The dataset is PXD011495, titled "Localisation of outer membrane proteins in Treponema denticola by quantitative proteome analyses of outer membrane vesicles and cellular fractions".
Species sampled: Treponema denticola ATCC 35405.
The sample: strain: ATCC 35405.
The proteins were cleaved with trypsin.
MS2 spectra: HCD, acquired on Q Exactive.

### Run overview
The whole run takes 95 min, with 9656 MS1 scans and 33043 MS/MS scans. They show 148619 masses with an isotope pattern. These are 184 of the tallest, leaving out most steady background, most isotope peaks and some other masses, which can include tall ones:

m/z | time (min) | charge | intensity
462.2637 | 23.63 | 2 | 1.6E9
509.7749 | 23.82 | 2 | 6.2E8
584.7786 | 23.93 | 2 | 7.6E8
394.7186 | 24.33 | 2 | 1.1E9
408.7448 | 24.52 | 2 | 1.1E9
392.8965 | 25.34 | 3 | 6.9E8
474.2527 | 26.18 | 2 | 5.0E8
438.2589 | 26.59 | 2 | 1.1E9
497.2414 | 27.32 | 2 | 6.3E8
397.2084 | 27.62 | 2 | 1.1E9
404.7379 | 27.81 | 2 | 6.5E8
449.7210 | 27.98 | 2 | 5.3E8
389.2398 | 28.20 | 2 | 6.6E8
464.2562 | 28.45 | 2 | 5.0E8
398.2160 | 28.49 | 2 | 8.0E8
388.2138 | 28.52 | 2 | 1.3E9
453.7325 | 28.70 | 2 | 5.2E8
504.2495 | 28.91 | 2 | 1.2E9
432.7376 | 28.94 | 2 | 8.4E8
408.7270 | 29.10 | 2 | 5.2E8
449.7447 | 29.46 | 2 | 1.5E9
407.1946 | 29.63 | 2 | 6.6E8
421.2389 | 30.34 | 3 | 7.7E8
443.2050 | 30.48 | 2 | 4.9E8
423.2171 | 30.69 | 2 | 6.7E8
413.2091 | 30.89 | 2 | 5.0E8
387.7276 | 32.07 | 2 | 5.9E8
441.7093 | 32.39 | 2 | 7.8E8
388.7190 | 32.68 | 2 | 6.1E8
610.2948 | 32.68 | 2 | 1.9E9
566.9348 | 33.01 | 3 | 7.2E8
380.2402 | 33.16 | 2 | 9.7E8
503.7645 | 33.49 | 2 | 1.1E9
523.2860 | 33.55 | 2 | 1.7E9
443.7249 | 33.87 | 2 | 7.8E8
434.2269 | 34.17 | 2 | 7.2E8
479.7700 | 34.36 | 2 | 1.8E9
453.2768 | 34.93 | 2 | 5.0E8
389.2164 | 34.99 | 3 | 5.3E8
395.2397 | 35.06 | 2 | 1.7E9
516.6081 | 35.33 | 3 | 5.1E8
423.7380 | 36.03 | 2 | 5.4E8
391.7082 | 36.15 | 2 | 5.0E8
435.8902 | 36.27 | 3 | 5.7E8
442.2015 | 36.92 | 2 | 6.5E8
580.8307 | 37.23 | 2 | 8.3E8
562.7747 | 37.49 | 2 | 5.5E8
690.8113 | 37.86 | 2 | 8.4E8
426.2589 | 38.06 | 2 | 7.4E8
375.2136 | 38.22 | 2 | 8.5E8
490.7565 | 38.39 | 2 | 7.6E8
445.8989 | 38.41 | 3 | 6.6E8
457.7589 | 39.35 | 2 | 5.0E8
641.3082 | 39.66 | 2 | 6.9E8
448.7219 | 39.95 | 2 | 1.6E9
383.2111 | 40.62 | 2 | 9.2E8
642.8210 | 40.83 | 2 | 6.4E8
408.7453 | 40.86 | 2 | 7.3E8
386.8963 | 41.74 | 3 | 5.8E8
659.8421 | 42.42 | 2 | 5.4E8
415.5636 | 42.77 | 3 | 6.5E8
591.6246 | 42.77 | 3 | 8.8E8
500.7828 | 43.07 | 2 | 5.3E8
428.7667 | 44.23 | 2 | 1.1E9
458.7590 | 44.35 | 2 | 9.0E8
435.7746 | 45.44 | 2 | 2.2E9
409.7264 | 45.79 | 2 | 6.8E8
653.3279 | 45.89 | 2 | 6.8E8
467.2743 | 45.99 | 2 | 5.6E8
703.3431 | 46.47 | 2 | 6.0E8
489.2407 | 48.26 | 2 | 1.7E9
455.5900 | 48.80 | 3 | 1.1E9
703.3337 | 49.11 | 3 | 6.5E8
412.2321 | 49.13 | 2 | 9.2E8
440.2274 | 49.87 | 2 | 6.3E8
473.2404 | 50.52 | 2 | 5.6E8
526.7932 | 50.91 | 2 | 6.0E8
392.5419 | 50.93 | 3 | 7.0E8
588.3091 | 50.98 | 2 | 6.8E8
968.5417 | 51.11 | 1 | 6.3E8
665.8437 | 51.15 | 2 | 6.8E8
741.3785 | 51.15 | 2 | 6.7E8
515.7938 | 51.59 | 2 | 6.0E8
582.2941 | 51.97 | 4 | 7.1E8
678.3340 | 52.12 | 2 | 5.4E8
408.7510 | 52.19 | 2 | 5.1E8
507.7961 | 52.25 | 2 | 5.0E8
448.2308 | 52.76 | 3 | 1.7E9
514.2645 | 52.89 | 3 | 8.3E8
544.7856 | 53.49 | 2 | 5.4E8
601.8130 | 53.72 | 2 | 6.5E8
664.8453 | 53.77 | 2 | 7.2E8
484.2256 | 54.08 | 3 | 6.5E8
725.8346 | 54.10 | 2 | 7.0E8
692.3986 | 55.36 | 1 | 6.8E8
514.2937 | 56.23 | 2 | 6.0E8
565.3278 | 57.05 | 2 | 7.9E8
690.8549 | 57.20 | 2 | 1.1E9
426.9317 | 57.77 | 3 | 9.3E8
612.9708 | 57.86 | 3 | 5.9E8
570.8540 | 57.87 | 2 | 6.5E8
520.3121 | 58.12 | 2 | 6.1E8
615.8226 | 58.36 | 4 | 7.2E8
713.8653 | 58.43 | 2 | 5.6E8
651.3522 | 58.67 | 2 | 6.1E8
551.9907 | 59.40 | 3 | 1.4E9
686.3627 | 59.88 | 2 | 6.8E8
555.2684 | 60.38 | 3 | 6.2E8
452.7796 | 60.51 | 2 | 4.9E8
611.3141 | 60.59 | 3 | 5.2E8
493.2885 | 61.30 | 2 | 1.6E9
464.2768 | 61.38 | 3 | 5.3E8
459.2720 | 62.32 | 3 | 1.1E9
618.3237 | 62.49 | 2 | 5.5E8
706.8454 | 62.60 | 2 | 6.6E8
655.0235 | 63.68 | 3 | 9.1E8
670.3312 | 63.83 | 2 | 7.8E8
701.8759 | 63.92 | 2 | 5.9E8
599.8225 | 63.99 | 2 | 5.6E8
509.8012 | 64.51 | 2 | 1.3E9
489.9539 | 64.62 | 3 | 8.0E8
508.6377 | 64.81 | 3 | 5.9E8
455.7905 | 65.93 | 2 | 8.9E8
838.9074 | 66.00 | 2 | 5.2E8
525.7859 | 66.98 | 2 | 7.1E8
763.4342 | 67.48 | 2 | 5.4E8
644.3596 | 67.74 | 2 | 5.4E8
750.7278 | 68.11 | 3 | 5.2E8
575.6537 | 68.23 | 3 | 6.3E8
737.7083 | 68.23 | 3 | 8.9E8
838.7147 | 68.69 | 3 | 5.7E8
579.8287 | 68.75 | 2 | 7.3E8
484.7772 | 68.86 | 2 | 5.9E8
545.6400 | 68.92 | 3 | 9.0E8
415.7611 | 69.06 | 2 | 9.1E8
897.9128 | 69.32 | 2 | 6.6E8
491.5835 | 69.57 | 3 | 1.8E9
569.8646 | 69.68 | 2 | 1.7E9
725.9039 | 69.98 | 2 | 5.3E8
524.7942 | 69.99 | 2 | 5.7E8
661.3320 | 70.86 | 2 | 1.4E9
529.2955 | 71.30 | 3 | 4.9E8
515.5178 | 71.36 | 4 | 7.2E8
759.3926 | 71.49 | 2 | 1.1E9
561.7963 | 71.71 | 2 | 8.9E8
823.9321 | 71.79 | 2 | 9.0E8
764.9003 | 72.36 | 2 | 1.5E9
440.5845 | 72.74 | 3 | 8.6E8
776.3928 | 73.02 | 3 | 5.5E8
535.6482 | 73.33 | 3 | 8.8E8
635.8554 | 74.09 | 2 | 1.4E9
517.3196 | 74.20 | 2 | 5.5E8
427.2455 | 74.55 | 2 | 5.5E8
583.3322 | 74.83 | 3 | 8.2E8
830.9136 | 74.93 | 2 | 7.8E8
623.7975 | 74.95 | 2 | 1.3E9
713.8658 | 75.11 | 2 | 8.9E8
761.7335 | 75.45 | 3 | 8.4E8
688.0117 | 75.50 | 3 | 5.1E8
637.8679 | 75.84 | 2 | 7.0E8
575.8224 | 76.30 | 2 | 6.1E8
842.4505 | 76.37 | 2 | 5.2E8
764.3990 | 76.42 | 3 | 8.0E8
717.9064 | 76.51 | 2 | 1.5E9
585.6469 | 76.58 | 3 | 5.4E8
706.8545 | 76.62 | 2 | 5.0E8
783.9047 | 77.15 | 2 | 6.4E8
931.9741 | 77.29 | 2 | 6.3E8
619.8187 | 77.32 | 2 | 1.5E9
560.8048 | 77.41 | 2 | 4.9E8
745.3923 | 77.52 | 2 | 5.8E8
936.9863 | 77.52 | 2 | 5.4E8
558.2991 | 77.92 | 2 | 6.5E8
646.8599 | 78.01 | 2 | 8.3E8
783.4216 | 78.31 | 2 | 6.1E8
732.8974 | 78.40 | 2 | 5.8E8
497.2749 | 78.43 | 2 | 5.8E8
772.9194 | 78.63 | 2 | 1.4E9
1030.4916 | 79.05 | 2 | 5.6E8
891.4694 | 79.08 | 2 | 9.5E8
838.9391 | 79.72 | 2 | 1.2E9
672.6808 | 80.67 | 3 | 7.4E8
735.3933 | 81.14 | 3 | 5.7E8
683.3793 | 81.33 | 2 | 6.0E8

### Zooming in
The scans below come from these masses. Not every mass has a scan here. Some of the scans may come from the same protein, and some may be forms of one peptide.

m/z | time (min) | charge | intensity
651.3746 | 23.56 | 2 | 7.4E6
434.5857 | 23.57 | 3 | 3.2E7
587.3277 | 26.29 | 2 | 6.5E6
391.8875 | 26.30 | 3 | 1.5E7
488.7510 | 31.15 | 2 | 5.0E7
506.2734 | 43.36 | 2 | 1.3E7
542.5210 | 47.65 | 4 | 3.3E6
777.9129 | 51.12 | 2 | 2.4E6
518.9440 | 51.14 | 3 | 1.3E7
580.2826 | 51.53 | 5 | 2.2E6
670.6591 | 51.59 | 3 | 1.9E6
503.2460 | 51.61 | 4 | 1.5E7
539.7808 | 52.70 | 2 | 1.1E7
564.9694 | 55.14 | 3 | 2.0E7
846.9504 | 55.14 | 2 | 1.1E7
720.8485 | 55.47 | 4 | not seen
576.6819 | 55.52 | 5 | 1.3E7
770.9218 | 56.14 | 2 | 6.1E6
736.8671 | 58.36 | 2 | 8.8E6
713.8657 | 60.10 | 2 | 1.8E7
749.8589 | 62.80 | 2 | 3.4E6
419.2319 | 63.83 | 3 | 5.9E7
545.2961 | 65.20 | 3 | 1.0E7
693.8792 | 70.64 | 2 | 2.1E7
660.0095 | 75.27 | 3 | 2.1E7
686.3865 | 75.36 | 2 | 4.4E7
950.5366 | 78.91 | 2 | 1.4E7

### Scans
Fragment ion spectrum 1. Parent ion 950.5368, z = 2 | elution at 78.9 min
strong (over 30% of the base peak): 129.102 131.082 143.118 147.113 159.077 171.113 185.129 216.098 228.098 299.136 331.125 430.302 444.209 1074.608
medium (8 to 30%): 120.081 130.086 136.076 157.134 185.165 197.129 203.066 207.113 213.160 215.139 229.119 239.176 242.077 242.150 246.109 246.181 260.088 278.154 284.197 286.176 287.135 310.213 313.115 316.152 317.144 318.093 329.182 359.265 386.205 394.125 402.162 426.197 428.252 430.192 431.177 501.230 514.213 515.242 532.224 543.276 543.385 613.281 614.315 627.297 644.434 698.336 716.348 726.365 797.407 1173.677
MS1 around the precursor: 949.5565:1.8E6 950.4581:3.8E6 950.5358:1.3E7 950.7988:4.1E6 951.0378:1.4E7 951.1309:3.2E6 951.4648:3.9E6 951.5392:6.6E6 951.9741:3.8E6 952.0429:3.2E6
Likeliest peptide: AVIDSGALVSDDLTIALVK [almost certain, 99%]
Fragment ions:
y1-H2O: 129.102
y1-NH3: 130.086
a2: 143.118
y1: 147.113
b2: 171.113
int SGA: 216.098
int DSG-H2O: 242.077
int GAL: 242.150
y2: 246.181
int DSG: 260.088
b3: 284.197
int TIA: 286.176
int IDS: 316.152
int SDD: 318.093
int SGAL: 329.182
int DSGA: 331.125
y3: 359.265
y4: 430.302
int SDDL: 431.177
b6: 543.276
y5: 543.385
b7: 614.315
y6: 644.434
y10: 1074.608
y11: 1173.677

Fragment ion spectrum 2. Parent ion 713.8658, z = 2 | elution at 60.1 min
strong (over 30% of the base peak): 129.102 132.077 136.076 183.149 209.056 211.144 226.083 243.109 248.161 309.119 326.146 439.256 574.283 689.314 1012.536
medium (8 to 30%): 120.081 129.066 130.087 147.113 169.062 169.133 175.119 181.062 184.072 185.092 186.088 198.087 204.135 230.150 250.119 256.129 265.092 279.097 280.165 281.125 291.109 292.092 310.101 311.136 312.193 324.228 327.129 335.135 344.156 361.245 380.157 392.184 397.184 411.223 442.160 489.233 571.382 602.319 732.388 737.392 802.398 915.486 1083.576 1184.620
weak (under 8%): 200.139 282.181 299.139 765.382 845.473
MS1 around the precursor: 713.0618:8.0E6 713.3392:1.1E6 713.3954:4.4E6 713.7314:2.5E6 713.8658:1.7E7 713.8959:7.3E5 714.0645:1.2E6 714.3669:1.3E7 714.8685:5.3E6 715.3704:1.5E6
Likeliest peptide: NQTAPLIDYYTK [almost certain, 99%]
Fragment ions:
y1-H2O: 129.102
y1-NH3: 130.087
Y immonium: 136.076
y1: 147.113
int PL-CO: 183.149
int PL: 211.144
b2-NH3: 226.083
y2-H2O: 230.150
b2: 243.109
y2: 248.161
int DY: 279.097
int APL: 282.181
int PLI: 324.228
b3-H2O: 326.146
b3-NH3: 327.129
b3: 344.156
int IDY: 392.184
b4-H2O: 397.184
y3: 411.223
int PLID: 439.256
int DYY: 442.160
y4: 574.283
int PLIDY: 602.319
y5: 689.314
int PLIDYY: 765.382
y6: 802.398
y7: 915.486
y8: 1012.536
y9: 1083.576
y10: 1184.620

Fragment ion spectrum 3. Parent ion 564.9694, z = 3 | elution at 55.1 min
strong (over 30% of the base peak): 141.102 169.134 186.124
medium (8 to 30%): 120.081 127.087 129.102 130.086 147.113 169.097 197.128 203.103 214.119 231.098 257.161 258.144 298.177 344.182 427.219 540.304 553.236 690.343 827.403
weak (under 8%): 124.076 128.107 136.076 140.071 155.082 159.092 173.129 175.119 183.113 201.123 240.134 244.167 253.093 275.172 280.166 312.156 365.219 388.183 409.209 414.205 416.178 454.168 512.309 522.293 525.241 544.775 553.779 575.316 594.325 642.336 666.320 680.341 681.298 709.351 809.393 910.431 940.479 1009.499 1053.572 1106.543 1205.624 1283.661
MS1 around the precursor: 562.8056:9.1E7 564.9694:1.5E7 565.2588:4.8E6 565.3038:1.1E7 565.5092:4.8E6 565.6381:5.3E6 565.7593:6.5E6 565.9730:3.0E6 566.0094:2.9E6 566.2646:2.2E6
Likeliest peptide: NVPVTELIHDSNVQK [almost certain, 99%]
Fragment ions:
y1-H2O: 129.102
y1-NH3: 130.086
y1: 147.113
a2: 186.124
b2: 214.119
y2-H2O: 257.161
y2-NH3: 258.144
y2: 275.172
int PVT-H2O: 280.166
int PVT: 298.177
int TEL: 344.182
y7^2+: 414.205
int DSNV: 416.178
int PVTE: 427.219
int HDSN: 454.168
int PVTEL: 540.304
y5: 575.316
y11^2+: 642.336
y6: 690.343
y7-H2O: 809.393
y7: 827.403
y8: 940.479
y9: 1053.572
b11: 1205.624
y11: 1283.661

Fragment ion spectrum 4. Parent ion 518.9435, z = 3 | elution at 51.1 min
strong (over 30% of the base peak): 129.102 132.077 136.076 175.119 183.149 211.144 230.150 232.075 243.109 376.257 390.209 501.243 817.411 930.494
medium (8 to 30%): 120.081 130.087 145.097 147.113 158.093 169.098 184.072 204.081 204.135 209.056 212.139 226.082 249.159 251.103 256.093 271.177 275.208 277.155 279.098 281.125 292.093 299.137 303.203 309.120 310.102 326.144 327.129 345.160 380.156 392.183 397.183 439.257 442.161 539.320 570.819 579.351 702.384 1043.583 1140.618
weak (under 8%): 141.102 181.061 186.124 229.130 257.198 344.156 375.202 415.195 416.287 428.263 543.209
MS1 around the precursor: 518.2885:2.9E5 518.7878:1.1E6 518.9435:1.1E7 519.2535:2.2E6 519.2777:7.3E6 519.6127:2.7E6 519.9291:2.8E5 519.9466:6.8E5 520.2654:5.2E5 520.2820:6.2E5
Against scan 2, this peptide measures about 128.09 Da heavier. Recurring here: scan 2's b2, b3 and y1. Shifted by that mass: that scan's y2 to 376.257 (y3 here), y3 to 539.320 (y4 here), y4 to 702.384 (y5 here), y5 to 817.411 (y6 here), y6 to 930.494 (y7 here).
Likeliest peptide: NQTAPLIDYYTKK [almost certain, 99%]
Fragment ions:
y1-H2O: 129.102
y1-NH3: 130.087
Y immonium: 136.076
y1: 147.113
b2-NH3: 226.082
b2: 243.109
y2-H2O: 257.198
y2: 275.208
b3-H2O: 326.144
b3-NH3: 327.129
b3: 344.156
y3: 376.257
int IDY: 392.183
b4-H2O: 397.183
b4: 415.195
int PLID: 439.257
int DYY: 442.161
y4: 539.320
int DYYT: 543.209
y9^2+: 570.819
y5: 702.384
y6: 817.411
y7: 930.494
y8: 1043.583

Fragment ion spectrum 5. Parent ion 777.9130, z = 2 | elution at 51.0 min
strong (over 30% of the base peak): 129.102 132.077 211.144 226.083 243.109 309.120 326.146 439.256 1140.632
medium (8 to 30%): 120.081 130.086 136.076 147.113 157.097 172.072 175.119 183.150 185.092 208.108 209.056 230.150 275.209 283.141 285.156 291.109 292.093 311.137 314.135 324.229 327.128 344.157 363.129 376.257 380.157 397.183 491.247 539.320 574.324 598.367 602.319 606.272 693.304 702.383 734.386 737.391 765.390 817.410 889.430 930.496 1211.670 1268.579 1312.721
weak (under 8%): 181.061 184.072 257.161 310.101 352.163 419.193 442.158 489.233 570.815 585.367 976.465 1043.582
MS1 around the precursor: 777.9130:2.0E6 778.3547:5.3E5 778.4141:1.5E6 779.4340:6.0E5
The same neutral mass as scan 4, at another charge and at about the same time. Shared peaks include scan 4's y2, y3, y4, y5, y6, y7, y8 and y9^2+.
Likeliest peptide: NQTAPLIDYYTKK [almost certain, 99%]
Fragment ions:
y1-H2O: 129.102
y1-NH3: 130.086
Y immonium: 136.076
y1: 147.113
int PL-CO: 183.150
int PL: 211.144
b2-NH3: 226.083
int TK: 230.150
b2: 243.109
y2: 275.209
int PLI: 324.229
b3-H2O: 326.146
b3-NH3: 327.128
b3: 344.157
y3: 376.257
b4-H2O: 397.183
int PLID: 439.256
y4: 539.320
y9^2+: 570.815
int PLIDY: 602.319
y5: 702.383
y6: 817.410
y7: 930.496
y8: 1043.582
y9: 1140.632
y10: 1211.670
y11: 1312.721

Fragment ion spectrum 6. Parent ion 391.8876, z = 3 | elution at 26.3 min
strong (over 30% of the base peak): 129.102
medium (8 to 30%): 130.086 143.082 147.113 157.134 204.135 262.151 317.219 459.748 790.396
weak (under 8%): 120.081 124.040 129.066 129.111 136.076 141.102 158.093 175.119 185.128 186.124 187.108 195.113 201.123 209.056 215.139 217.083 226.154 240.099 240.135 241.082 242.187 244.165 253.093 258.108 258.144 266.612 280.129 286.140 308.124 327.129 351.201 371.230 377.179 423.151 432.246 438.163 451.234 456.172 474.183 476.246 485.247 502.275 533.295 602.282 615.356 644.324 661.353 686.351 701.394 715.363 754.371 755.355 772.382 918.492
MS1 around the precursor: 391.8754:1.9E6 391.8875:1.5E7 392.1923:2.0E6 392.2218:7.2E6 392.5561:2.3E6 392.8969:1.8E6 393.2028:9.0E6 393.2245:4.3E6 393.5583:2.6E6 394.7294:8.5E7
Likeliest peptide: AAIKEQTDLGK [almost certain, 99%]
Fragment ions:
y1-H2O: 129.102
y1-NH3: 130.086
b2: 143.082
y1: 147.113
y2-H2O: 186.124
y2-NH3: 187.108
y2: 204.135
y5-H2O^2+: 258.144
int DLG: 286.140
y3: 317.219
int IKE: 371.230
y4: 432.246
y8-NH3^2+: 451.234
y8^2+: 459.748
int EQTD: 474.183
y5: 533.295
y6-NH3: 644.324
y6: 661.353
y7-H2O: 772.382
y7: 790.396
y8: 918.492

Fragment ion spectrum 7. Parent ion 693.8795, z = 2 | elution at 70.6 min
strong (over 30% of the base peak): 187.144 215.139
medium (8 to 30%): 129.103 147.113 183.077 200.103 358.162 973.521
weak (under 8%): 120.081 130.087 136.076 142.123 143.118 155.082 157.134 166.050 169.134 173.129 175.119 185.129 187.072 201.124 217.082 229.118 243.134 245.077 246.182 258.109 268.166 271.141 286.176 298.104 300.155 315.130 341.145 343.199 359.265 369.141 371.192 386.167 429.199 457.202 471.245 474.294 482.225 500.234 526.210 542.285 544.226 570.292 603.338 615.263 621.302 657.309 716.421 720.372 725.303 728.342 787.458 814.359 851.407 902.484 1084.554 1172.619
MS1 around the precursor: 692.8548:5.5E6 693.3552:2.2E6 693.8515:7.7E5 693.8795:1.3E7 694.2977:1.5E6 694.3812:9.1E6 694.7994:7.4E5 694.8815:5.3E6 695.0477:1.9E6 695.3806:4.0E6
Likeliest peptide: TIAQADALEDIVK [almost certain, 99%]
Fragment ions:
y1-H2O: 129.103
y1-NH3: 130.087
y1: 147.113
int IA-CO: 157.134
int IA: 185.129
int AD: 187.072
a2: 187.144
int AQ: 200.103
int DI-CO: 201.124
b2: 215.139
int ED-CO: 217.082
int DI: 229.118
int LE: 243.134
int ED: 245.077
y2: 246.182
int ADA: 258.109
b3-H2O: 268.166
int AQA: 271.141
b3: 286.176
int DAL: 300.155
int QAD: 315.130
int LED: 358.162
y3: 359.265
int ADAL: 371.192
int AQAD: 386.167
int DALE: 429.199
int LEDI: 471.245
y4: 474.294
y10-H2O^2+: 542.285
y5: 603.338
y6: 716.421
y7: 787.458
y8: 902.484
y9: 973.521
y10-NH3: 1084.554
y11: 1172.619

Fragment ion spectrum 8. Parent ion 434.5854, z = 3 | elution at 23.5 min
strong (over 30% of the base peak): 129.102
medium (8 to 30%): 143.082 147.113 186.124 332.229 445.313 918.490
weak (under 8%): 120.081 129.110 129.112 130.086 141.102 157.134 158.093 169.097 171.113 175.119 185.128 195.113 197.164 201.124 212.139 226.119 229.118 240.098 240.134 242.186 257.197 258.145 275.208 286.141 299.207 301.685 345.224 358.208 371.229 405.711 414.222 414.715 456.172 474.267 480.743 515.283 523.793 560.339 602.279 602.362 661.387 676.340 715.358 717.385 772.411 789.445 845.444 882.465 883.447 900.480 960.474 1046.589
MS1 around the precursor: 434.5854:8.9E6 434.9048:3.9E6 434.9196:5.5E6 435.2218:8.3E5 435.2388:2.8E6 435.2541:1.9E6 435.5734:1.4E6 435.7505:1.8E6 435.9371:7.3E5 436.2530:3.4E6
Against scan 6, the neutral mass is about 128.09 Da heavier. Shared peaks include scan 6's b2 and y1. Moved by the same mass: that scan's y2 to 332.229 (y3 here), y3 to 445.313 (y4 here), y4 to 560.339 (y5 here), y5 to 661.387 (y6 here), y6 to 789.445 (y7 here).
Likeliest peptide: AAIKEQTDLGKK [almost certain, 99%]
Fragment ions:
y1-H2O: 129.102
y1-NH3: 130.086
b2: 143.082
y1: 147.113
y2-H2O: 257.197
y2: 275.208
int DLG: 286.141
int LGK: 299.207
y3: 332.229
int IKE: 371.229
y4: 445.313
y9-NH3^2+: 515.283
y9^2+: 523.793
y5: 560.339
y6: 661.387
y7: 789.445
y8-H2O: 900.480
y8: 918.490
y9: 1046.589

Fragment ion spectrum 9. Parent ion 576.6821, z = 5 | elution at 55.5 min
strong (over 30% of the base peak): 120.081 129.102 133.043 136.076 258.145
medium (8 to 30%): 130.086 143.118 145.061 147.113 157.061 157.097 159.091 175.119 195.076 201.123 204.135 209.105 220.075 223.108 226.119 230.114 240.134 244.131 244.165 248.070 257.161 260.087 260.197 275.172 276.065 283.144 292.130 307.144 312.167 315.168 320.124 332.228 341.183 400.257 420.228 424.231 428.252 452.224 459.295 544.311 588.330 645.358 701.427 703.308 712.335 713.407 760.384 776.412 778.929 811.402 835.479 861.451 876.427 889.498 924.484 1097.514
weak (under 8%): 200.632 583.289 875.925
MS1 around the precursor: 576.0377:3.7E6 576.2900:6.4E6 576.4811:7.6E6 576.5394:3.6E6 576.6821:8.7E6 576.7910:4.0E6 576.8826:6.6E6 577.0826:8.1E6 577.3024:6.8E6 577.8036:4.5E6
Likeliest peptide: KEGIC(cam)DSC(cam)SGDLMIRPDDKIEAIQK selected as M+1 [almost certain, 99%]
Fragment ions:
y1-H2O: 129.102
y1-NH3: 130.086
C(cam) immonium: 133.043
y1: 147.113
b2-H2O: 240.134
y2-H2O: 257.161
b2: 258.145
int SGD: 260.087
y2: 275.172
b3: 315.168
a4: 400.257
b4: 428.252
y4: 459.295
y5: 588.330
y6: 701.427
b6: 703.308
y12^2+: 713.407
y13^2+: 778.929
y14^2+: 835.479

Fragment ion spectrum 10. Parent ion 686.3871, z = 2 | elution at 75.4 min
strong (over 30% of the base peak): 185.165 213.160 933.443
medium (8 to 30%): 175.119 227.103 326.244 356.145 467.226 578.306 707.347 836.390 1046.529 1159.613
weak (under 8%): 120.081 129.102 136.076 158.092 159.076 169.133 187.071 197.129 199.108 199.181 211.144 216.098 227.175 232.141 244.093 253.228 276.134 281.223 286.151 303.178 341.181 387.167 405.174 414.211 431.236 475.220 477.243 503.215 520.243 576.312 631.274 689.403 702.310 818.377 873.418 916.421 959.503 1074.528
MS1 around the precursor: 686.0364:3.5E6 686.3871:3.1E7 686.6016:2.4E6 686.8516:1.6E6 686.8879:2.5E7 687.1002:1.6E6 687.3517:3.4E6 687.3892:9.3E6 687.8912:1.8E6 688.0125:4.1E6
Likeliest peptide: IVLLPEEFQAGR [almost certain, 99%]
Fragment ions:
F immonium: 120.081
y1-NH3: 158.092
y1: 175.119
a2: 185.165
int PE-CO: 199.108
int LL-CO: 199.181
int LP: 211.144
b2: 213.160
int PE: 227.103
int LL: 227.175
y2: 232.141
int FQ: 276.134
y3-NH3: 286.151
y3: 303.178
b3: 326.244
int PEE: 356.145
int EFQ-H2O: 387.167
int EFQ: 405.174
y4-NH3: 414.211
y4: 431.236
y8^2+: 467.226
int PEEF: 503.215
y5: 578.306
int PEEFQ: 631.274
int PEEFQA: 702.310
y6: 707.347
y7-H2O: 818.377
y7: 836.390
y8-NH3: 916.421
y8: 933.443
y9: 1046.529
y10: 1159.613

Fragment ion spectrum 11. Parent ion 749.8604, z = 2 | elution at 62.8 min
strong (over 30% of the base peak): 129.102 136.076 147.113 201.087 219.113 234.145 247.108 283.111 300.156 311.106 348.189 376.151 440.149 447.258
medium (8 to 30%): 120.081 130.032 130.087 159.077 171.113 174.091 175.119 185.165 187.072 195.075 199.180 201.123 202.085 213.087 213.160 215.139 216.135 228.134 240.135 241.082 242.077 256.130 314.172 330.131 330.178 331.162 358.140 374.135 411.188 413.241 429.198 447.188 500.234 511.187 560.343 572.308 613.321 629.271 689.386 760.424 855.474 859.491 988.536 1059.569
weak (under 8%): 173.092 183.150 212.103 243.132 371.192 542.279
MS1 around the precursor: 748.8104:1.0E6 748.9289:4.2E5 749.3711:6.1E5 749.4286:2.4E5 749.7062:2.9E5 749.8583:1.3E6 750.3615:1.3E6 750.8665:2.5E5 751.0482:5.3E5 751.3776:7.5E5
Likeliest peptide: M(ox)YEAEVAELVNSK [almost certain, 99%]
Fragment ions:
y1-H2O: 129.102
y1-NH3: 130.087
Y immonium: 136.076
y1: 147.113
int VA: 171.113
int EA-CO: 173.092
int LV-CO: 185.165
int EA: 201.087
int LV: 213.160
int EL-CO: 215.139
y2-H2O: 216.135
y2: 234.145
int EL: 243.132
b2-CH4SO: 247.108
a2: 283.111
int AEV: 300.156
b2: 311.106
int AEL: 314.172
int EAE: 330.131
y3-H2O: 330.178
y3-NH3: 331.162
y3: 348.189
int AEVA: 371.192
b3-CH4SO: 376.151
int VAEL: 413.241
int EAEV: 429.198
b3: 440.149
b4-CH4SO: 447.188
y4: 447.258
b4: 511.187
y5: 560.343
y6: 689.386
y7: 760.424
y8: 859.491
y9: 988.536
y10: 1059.569

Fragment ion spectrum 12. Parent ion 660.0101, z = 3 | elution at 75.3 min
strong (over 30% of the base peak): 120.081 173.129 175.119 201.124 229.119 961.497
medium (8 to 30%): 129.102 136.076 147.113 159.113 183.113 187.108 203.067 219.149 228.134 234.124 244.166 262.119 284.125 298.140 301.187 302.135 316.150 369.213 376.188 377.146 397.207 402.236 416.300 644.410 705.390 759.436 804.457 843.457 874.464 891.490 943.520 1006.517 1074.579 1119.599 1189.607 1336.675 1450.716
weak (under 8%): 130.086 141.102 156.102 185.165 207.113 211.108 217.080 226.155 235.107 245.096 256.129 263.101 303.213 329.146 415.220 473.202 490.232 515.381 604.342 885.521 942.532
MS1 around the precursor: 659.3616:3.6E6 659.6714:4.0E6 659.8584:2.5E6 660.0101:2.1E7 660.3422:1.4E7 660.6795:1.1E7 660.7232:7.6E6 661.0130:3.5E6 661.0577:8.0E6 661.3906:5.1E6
Likeliest peptide: IDSVINFDISDDEVIKR [almost certain, 99%]
Fragment ions:
F immonium: 120.081
int SV-CO: 159.113
y1: 175.119
int SV: 187.108
a2: 201.124
int DS: 203.067
b2-H2O: 211.108
int IN: 228.134
b2: 229.119
int NF-CO: 234.124
int FD-CO: 235.107
int NF: 262.119
int FD: 263.101
int DSV-H2O: 284.125
b3-H2O: 298.140
int DSV: 302.135
y2: 303.213
b3: 316.150
int FDI: 376.188
int NFD: 377.146
b4-H2O: 397.207
b4: 415.220
y3: 416.300
int INFD: 490.232
y5: 644.410
y6: 759.436
y7: 874.464
y8: 961.497
y9: 1074.579
y10: 1189.607
y11: 1336.675
y12: 1450.716

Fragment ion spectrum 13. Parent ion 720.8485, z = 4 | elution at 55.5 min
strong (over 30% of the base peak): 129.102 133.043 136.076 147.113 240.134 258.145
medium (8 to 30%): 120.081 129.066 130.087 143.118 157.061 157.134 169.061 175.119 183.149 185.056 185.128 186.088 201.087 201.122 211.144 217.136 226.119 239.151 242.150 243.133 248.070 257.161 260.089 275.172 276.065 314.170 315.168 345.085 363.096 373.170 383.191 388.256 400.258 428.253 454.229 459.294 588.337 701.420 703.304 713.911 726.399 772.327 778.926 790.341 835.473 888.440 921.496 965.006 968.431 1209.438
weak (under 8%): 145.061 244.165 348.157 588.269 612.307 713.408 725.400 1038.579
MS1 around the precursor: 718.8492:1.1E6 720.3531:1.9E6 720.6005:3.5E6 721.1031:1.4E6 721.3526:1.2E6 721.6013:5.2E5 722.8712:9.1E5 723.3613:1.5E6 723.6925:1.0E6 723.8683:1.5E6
Likeliest peptide: KEGIC(cam)DSC(cam)SGDLMIRPDDKIEAIQK selected as M+2 [almost certain, 99%]
Fragment ions:
y1-H2O: 129.102
y1-NH3: 130.087
C(cam) immonium: 133.043
y1: 147.113
b2-H2O: 240.134
y2-H2O: 257.161
b2: 258.145
int SGD: 260.089
y2: 275.172
int IEA: 314.170
b3: 315.168
int C(cam)DS-H2O: 345.085
int C(cam)DS: 363.096
int SGDL: 373.170
y3: 388.256
a4: 400.258
b4: 428.253
y4: 459.294
y5: 588.337
y6: 701.420
b6: 703.304
y12^2+: 713.408
y12^2+ 13C: 713.911
b7-H2O: 772.327
y13^2+: 778.926
b7: 790.341
y14^2+: 835.473
y16^2+: 921.496
y17^2+: 965.006

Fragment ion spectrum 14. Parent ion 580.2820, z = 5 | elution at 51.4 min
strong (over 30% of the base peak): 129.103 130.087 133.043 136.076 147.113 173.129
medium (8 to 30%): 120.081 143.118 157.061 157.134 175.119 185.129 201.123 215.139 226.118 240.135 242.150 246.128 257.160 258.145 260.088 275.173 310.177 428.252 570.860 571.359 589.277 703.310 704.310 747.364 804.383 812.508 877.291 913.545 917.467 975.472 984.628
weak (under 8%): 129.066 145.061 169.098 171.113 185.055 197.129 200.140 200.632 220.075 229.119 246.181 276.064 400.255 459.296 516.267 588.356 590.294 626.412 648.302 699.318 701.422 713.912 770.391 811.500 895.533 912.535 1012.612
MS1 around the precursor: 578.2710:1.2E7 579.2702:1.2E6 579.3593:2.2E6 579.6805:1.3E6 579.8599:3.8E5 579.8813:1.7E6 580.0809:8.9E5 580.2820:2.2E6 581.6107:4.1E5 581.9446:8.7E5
Likeliest peptide: KEGIC(cam)DSC(cam)SGDLM(ox)IRPDDKIEAIQK selected as M+3 [highly likely, 90%]
Fragment ions:
y1-H2O: 129.103
y1-NH3: 130.087
C(cam) immonium: 133.043
y1: 147.113
b2-H2O: 240.135
y2-H2O: 257.160
b2: 258.145
int SGD: 260.088
y2: 275.173
a4: 400.255
b4: 428.252
y4: 459.296
y6: 701.422
b6: 703.310
b6 13C: 704.310
y7-H2O: 811.500
y7-H2O 13C: 812.508

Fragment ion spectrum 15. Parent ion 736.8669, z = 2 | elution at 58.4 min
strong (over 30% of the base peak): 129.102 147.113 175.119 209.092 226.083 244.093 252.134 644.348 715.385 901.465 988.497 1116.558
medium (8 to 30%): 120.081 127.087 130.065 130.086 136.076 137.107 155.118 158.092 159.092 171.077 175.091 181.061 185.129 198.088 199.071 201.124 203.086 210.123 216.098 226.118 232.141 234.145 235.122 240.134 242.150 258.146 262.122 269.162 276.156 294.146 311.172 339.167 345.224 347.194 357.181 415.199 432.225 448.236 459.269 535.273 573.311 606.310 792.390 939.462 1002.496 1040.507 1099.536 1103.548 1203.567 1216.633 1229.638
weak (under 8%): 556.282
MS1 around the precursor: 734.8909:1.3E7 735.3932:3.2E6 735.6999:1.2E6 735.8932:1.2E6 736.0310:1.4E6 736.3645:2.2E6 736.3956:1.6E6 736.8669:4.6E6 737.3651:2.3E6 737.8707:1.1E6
Likeliest peptide: ENLQSWAANNGLR [almost certain, 99%]
Fragment ions:
y1-NH3: 158.092
W immonium: 159.092
y1: 175.119
a2: 216.098
b2-H2O: 226.083
int LQ: 242.150
b2: 244.093
b3-H2O: 339.167
y3: 345.224
b3: 357.181
y4: 459.269
y5-NH3: 556.282
y5: 573.311
y6: 644.348
y7: 715.385
y8: 901.465
y9: 988.497
y10-NH3: 1099.536
y10: 1116.558
y11: 1229.638

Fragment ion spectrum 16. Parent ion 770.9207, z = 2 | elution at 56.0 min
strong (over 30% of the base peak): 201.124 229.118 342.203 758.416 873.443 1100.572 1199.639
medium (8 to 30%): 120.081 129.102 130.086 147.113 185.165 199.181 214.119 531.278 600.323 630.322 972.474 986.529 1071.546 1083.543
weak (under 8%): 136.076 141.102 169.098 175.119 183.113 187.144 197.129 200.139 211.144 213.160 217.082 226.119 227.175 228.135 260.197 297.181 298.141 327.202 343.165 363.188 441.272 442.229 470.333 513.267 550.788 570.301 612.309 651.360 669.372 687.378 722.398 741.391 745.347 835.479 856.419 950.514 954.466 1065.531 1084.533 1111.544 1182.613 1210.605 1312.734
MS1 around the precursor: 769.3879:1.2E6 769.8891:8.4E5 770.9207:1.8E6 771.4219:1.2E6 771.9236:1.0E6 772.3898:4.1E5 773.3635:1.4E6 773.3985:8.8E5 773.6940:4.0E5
Likeliest peptide: DLIVNIDARPASEK [almost certain, 99%]
Fragment ions:
y1-H2O: 129.102
y1-NH3: 130.086
int PA-CO: 141.102
y1: 147.113
int PA: 169.098
int IV-CO: 185.165
int LI-CO: 199.181
int NI-CO: 200.139
a2: 201.124
int IV: 213.160
int VN: 214.119
int SE: 217.082
int LI: 227.175
int NI: 228.135
b2: 229.118
int IVN: 327.202
b3: 342.203
y3: 363.188
b4: 441.272
int VNID: 442.229
y5-H2O: 513.267
y5: 531.278
y10^2+: 550.788
y11^2+: 600.323
y6-H2O: 669.372
y6: 687.378
y7-NH3: 741.391
y7: 758.416
y8-NH3: 856.419
y8: 873.443
y9: 986.529
y10-NH3: 1083.543
y10: 1100.572
y11-NH3: 1182.613
y11: 1199.639
y12: 1312.734

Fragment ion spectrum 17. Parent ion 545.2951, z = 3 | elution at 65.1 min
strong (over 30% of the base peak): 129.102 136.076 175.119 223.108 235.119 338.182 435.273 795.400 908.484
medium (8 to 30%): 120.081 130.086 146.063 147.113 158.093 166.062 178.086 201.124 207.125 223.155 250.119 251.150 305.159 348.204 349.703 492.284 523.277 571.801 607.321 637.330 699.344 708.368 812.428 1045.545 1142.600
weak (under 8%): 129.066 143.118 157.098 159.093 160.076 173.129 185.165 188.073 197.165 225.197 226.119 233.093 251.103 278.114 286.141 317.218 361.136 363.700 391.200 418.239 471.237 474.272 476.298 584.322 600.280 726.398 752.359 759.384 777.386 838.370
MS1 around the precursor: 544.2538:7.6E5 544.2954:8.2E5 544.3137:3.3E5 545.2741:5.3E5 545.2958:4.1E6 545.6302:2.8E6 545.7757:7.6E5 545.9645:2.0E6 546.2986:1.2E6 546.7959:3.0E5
Likeliest peptide: SYKIPHISTGDLFR [almost certain, 99%]
Fragment ions:
F immonium: 120.081
Y immonium: 136.076
y1-NH3: 158.093
int IS-CO: 173.129
y1: 175.119
int IS: 201.124
int PH-CO: 207.125
a2: 223.108
int HI-CO: 223.155
b2-H2O: 233.093
int PH: 235.119
b2: 251.103
int HI: 251.150
int GDL: 286.141
y2-NH3: 305.159
int HIS: 338.182
int IPH: 348.204
int STGD: 361.136
b6^2+: 363.700
y3: 435.273
b4-H2O: 474.272
int KIPH: 476.298
b4: 492.284
y9^2+: 523.277
y10^2+: 571.801
y5: 607.321
y6: 708.368
b6: 726.398
y7-H2O: 777.386
y7: 795.400
y8: 908.484
y9: 1045.545
y10: 1142.600

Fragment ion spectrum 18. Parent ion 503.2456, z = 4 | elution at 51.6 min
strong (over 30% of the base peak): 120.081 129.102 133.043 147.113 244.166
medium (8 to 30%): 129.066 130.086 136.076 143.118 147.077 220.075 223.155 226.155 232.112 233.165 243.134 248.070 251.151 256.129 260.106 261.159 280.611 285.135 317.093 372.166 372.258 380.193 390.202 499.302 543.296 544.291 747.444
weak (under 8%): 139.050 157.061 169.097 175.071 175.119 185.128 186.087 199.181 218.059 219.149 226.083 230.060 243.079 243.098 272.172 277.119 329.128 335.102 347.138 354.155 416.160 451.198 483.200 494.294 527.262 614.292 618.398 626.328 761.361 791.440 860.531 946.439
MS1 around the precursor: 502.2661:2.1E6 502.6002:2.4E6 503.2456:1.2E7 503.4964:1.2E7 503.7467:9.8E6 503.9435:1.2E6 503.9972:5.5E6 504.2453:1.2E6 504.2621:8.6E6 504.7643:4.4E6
Likeliest peptide: VC(cam)SSC(cam)GQSFHIEFVKPK [almost certain, 99%]
Fragment ions:
F immonium: 120.081
y1-H2O: 129.102
y1-NH3: 130.086
C(cam) immonium: 133.043
y1: 147.113
y2-H2O: 226.155
a2: 232.112
y2: 244.166
b2: 260.106
int C(cam)SS-H2O: 317.093
b3-H2O: 329.128
int C(cam)SS: 335.102
b3: 347.138
int SFH-H2O: 354.155
int SFH: 372.166
y3: 372.258
int HIE: 380.193
int IEF: 390.202
b4-H2O: 416.160
y8^2+: 499.302
int FHIE: 527.262
y5: 618.398
y6: 747.444
y7: 860.531

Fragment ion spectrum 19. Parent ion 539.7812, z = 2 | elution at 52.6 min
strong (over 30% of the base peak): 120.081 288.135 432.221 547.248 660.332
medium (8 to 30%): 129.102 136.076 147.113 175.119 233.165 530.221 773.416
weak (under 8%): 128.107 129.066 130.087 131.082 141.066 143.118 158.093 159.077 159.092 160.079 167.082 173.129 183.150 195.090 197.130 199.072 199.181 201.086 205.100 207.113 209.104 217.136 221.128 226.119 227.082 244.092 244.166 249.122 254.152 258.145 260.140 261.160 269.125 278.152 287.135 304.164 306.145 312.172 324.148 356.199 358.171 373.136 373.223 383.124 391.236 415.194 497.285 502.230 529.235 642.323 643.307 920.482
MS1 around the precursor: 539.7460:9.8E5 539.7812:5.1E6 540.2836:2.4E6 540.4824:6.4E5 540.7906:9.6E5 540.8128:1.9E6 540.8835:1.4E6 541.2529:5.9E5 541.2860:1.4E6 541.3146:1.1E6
Likeliest peptide: none found

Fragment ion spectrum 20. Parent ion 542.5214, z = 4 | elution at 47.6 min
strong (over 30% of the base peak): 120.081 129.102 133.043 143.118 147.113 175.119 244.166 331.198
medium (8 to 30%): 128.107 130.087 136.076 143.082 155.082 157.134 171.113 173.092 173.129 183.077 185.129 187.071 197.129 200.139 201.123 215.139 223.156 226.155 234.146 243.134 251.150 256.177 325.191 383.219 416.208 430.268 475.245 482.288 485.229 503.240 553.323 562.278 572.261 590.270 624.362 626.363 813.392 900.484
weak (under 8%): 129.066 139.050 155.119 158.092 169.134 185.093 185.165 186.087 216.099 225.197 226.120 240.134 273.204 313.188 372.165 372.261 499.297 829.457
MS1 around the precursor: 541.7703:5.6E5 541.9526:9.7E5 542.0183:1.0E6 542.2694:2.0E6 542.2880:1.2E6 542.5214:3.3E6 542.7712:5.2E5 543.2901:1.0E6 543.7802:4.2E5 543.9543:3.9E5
Likeliest peptide: RVC(cam)SSC(cam)GQSFHIEFVKPK selected as M+1 [highly likely, 90%]
Fragment ions:
b2-NH3^2+: 120.081
y1-H2O: 129.102
y1-NH3: 130.087
C(cam) immonium: 133.043
y1: 147.113
y2-H2O: 226.155
y2: 244.166
b2: 256.177
int SFH: 372.165
y3: 372.261
b3: 416.208
a4: 475.245
b4-H2O: 485.229
y8^2+: 499.297
b4: 503.240
a5: 562.278
b5-H2O: 572.261
b5: 590.270

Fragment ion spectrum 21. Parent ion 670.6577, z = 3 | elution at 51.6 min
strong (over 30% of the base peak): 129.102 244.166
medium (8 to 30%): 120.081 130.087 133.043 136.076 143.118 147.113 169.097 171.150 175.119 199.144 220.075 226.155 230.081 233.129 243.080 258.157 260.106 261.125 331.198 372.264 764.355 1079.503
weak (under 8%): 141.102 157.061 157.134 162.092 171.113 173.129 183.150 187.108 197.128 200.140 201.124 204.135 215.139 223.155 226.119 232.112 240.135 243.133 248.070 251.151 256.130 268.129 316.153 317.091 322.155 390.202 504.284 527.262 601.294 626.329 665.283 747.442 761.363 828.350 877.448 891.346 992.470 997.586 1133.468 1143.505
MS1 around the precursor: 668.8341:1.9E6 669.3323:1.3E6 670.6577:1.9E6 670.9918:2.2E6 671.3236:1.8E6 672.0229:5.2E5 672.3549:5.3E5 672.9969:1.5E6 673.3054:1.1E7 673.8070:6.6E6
The same neutral mass as scan 18, in a different charge state and at about the same time. Shared peaks include scan 18's b2, y1, y2, y3 and y6.
Likeliest peptide: VC(cam)SSC(cam)GQSFHIEFVKPK [highly likely, 90%]
Fragment ions:
F immonium: 120.081
y1-H2O: 129.102
y1-NH3: 130.087
C(cam) immonium: 133.043
y1: 147.113
y2-H2O: 226.155
a2: 232.112
y2: 244.166
b2: 260.106
y3: 372.264
int IEF: 390.202
int EFVK: 504.284
int FHIE: 527.262
y6: 747.442
y8: 997.586

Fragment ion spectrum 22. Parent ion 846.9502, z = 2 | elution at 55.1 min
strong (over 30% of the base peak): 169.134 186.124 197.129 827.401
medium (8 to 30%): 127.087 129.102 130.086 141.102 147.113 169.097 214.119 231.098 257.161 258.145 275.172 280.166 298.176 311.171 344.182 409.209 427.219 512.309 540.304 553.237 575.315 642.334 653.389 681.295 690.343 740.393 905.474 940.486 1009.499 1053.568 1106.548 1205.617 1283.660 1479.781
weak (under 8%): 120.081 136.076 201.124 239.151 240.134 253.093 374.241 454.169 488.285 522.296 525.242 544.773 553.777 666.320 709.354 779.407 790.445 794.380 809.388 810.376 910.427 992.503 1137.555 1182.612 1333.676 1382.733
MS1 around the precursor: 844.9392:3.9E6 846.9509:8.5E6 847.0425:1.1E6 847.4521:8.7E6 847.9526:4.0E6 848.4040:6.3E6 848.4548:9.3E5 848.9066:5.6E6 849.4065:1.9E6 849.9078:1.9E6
Same neutral mass as scan 3, in a different charge state and at about the same time. The peaks in common include scan 3's y2, y5, y6, y7, y8, y9, y11 and y11^2+.
Likeliest peptide: NVPVTELIHDSNVQK [almost certain, 99%]
Fragment ions:
y1-H2O: 129.102
y1-NH3: 130.086
y1: 147.113
int VP-CO: 169.134
a2: 186.124
int VP: 197.129
int VT: 201.124
b2: 214.119
int TE: 231.098
int HD: 253.093
y2-H2O: 257.161
y2-NH3: 258.145
y2: 275.172
int PVT-H2O: 280.166
int PVT: 298.176
b3: 311.171
int TEL: 344.182
y3: 374.241
int PVTE: 427.219
int HDSN: 454.169
y4: 488.285
int PVTEL: 540.304
y5: 575.315
y11^2+: 642.334
int PVTELI: 653.389
y6: 690.343
y13^2+: 740.393
y7-H2O: 809.388
y7-NH3: 810.376
y7: 827.401
y8: 940.486
y9: 1053.568
y10: 1182.612
b11: 1205.617
y11: 1283.660
y12: 1382.733
y13: 1479.781

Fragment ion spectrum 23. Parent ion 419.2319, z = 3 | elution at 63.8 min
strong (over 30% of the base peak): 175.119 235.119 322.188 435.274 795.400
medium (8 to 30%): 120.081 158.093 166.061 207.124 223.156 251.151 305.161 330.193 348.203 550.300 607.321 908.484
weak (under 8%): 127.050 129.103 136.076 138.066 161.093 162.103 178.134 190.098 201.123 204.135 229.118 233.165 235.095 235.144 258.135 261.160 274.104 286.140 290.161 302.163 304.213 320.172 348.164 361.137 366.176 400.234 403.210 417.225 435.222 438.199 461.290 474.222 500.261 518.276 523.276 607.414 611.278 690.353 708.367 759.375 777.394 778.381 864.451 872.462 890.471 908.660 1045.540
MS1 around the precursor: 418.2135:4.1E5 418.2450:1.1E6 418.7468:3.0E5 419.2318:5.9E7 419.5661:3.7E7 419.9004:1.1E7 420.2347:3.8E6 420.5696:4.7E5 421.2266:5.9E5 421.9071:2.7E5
Relative to scan 17, the neutral mass is about 378.19 Da lighter. The peaks in common include scan 17's y1, y3, y5, y6, y7, y8, y9 and y9^2+. Moved by the same mass: scan 17's b6 to 348.203 (b3 here).
Likeliest peptide: IPHISTGDLFR [almost certain, 99%]
Fragment ions:
F immonium: 120.081
y1-NH3: 158.093
y1: 175.119
int IS: 201.123
int PH-CO: 207.124
int HI-CO: 223.156
int DL: 229.118
int LF-CO: 233.165
int PH: 235.119
int HI: 251.151
int LF: 261.160
int TGD: 274.104
int GDL: 286.140
y2-NH3: 305.161
y2: 322.188
b3-H2O: 330.193
b3: 348.203
int STGD: 361.137
y3: 435.274
b4: 461.290
y9^2+: 523.276
y4: 550.300
y5: 607.321
y6-H2O: 690.353
y6: 708.367
y7-H2O: 777.394
y7-NH3: 778.381
y7: 795.400
y8-H2O: 890.471
y8: 908.484
y9: 1045.540

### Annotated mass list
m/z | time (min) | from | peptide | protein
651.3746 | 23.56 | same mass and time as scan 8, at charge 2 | AAIKEQTDLGKK | adk
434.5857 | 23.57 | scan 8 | AAIKEQTDLGKK | adk
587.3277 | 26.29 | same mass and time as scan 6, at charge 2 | AAIKEQTDLGK | adk
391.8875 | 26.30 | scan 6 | AAIKEQTDLGK | adk
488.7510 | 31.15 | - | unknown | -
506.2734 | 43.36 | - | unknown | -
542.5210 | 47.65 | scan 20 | RVC(cam)SSC(cam)GQSFHIEFVKPK selected as M+1 | adk
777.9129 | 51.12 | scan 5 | NQTAPLIDYYTKK | adk
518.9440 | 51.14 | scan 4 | NQTAPLIDYYTKK | adk
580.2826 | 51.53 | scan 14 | KEGIC(cam)DSC(cam)SGDLM(ox)IRPDDKIEAIQK selected as M+3 | adk
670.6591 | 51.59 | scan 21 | VC(cam)SSC(cam)GQSFHIEFVKPK | adk
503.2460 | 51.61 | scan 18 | VC(cam)SSC(cam)GQSFHIEFVKPK | adk
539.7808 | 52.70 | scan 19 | unknown | -
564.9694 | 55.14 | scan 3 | NVPVTELIHDSNVQK | AMP-binding enzyme family protein (Q73LX0)
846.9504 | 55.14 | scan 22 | NVPVTELIHDSNVQK | AMP-binding enzyme family protein (Q73LX0)
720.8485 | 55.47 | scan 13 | KEGIC(cam)DSC(cam)SGDLMIRPDDKIEAIQK selected as M+2 | adk
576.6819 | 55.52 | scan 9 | KEGIC(cam)DSC(cam)SGDLMIRPDDKIEAIQK selected as M+1 | adk
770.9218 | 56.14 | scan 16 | DLIVNIDARPASEK | adk
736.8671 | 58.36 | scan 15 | ENLQSWAANNGLR | AMP-binding enzyme family protein (Q73LX0)
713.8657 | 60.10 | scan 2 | NQTAPLIDYYTK | adk
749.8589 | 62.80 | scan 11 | M(ox)YEAEVAELVNSK | AMP-binding enzyme family protein (Q73LX0)
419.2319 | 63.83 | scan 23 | IPHISTGDLFR | adk
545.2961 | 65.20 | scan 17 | SYKIPHISTGDLFR | adk
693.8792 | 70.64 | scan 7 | TIAQADALEDIVK | adk
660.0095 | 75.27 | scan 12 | IDSVINFDISDDEVIKR | adk
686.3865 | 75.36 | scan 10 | IVLLPEEFQAGR | AMP-binding enzyme family protein (Q73LX0)
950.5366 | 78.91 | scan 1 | AVIDSGALVSDDLTIALVK | adk

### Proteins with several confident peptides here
- Scans 1, 2, 4, 5, 6, 7, 8, 9, 12, 13, 14, 16, 17, 18, 20, 21 and 23: 13 peptides of Adenylate kinase (adk, Q73NP0). These scans cover residues 23-48, 51-69, 89-118, 123-165 and 172-198 of its 209 residues.
- Scans 3, 10, 11, 15 and 22: 4 peptides of AMP-binding enzyme family protein (TDE_1742, Q73LX0). These scans cover residues 552-592 and 604-615 of its 641 residues.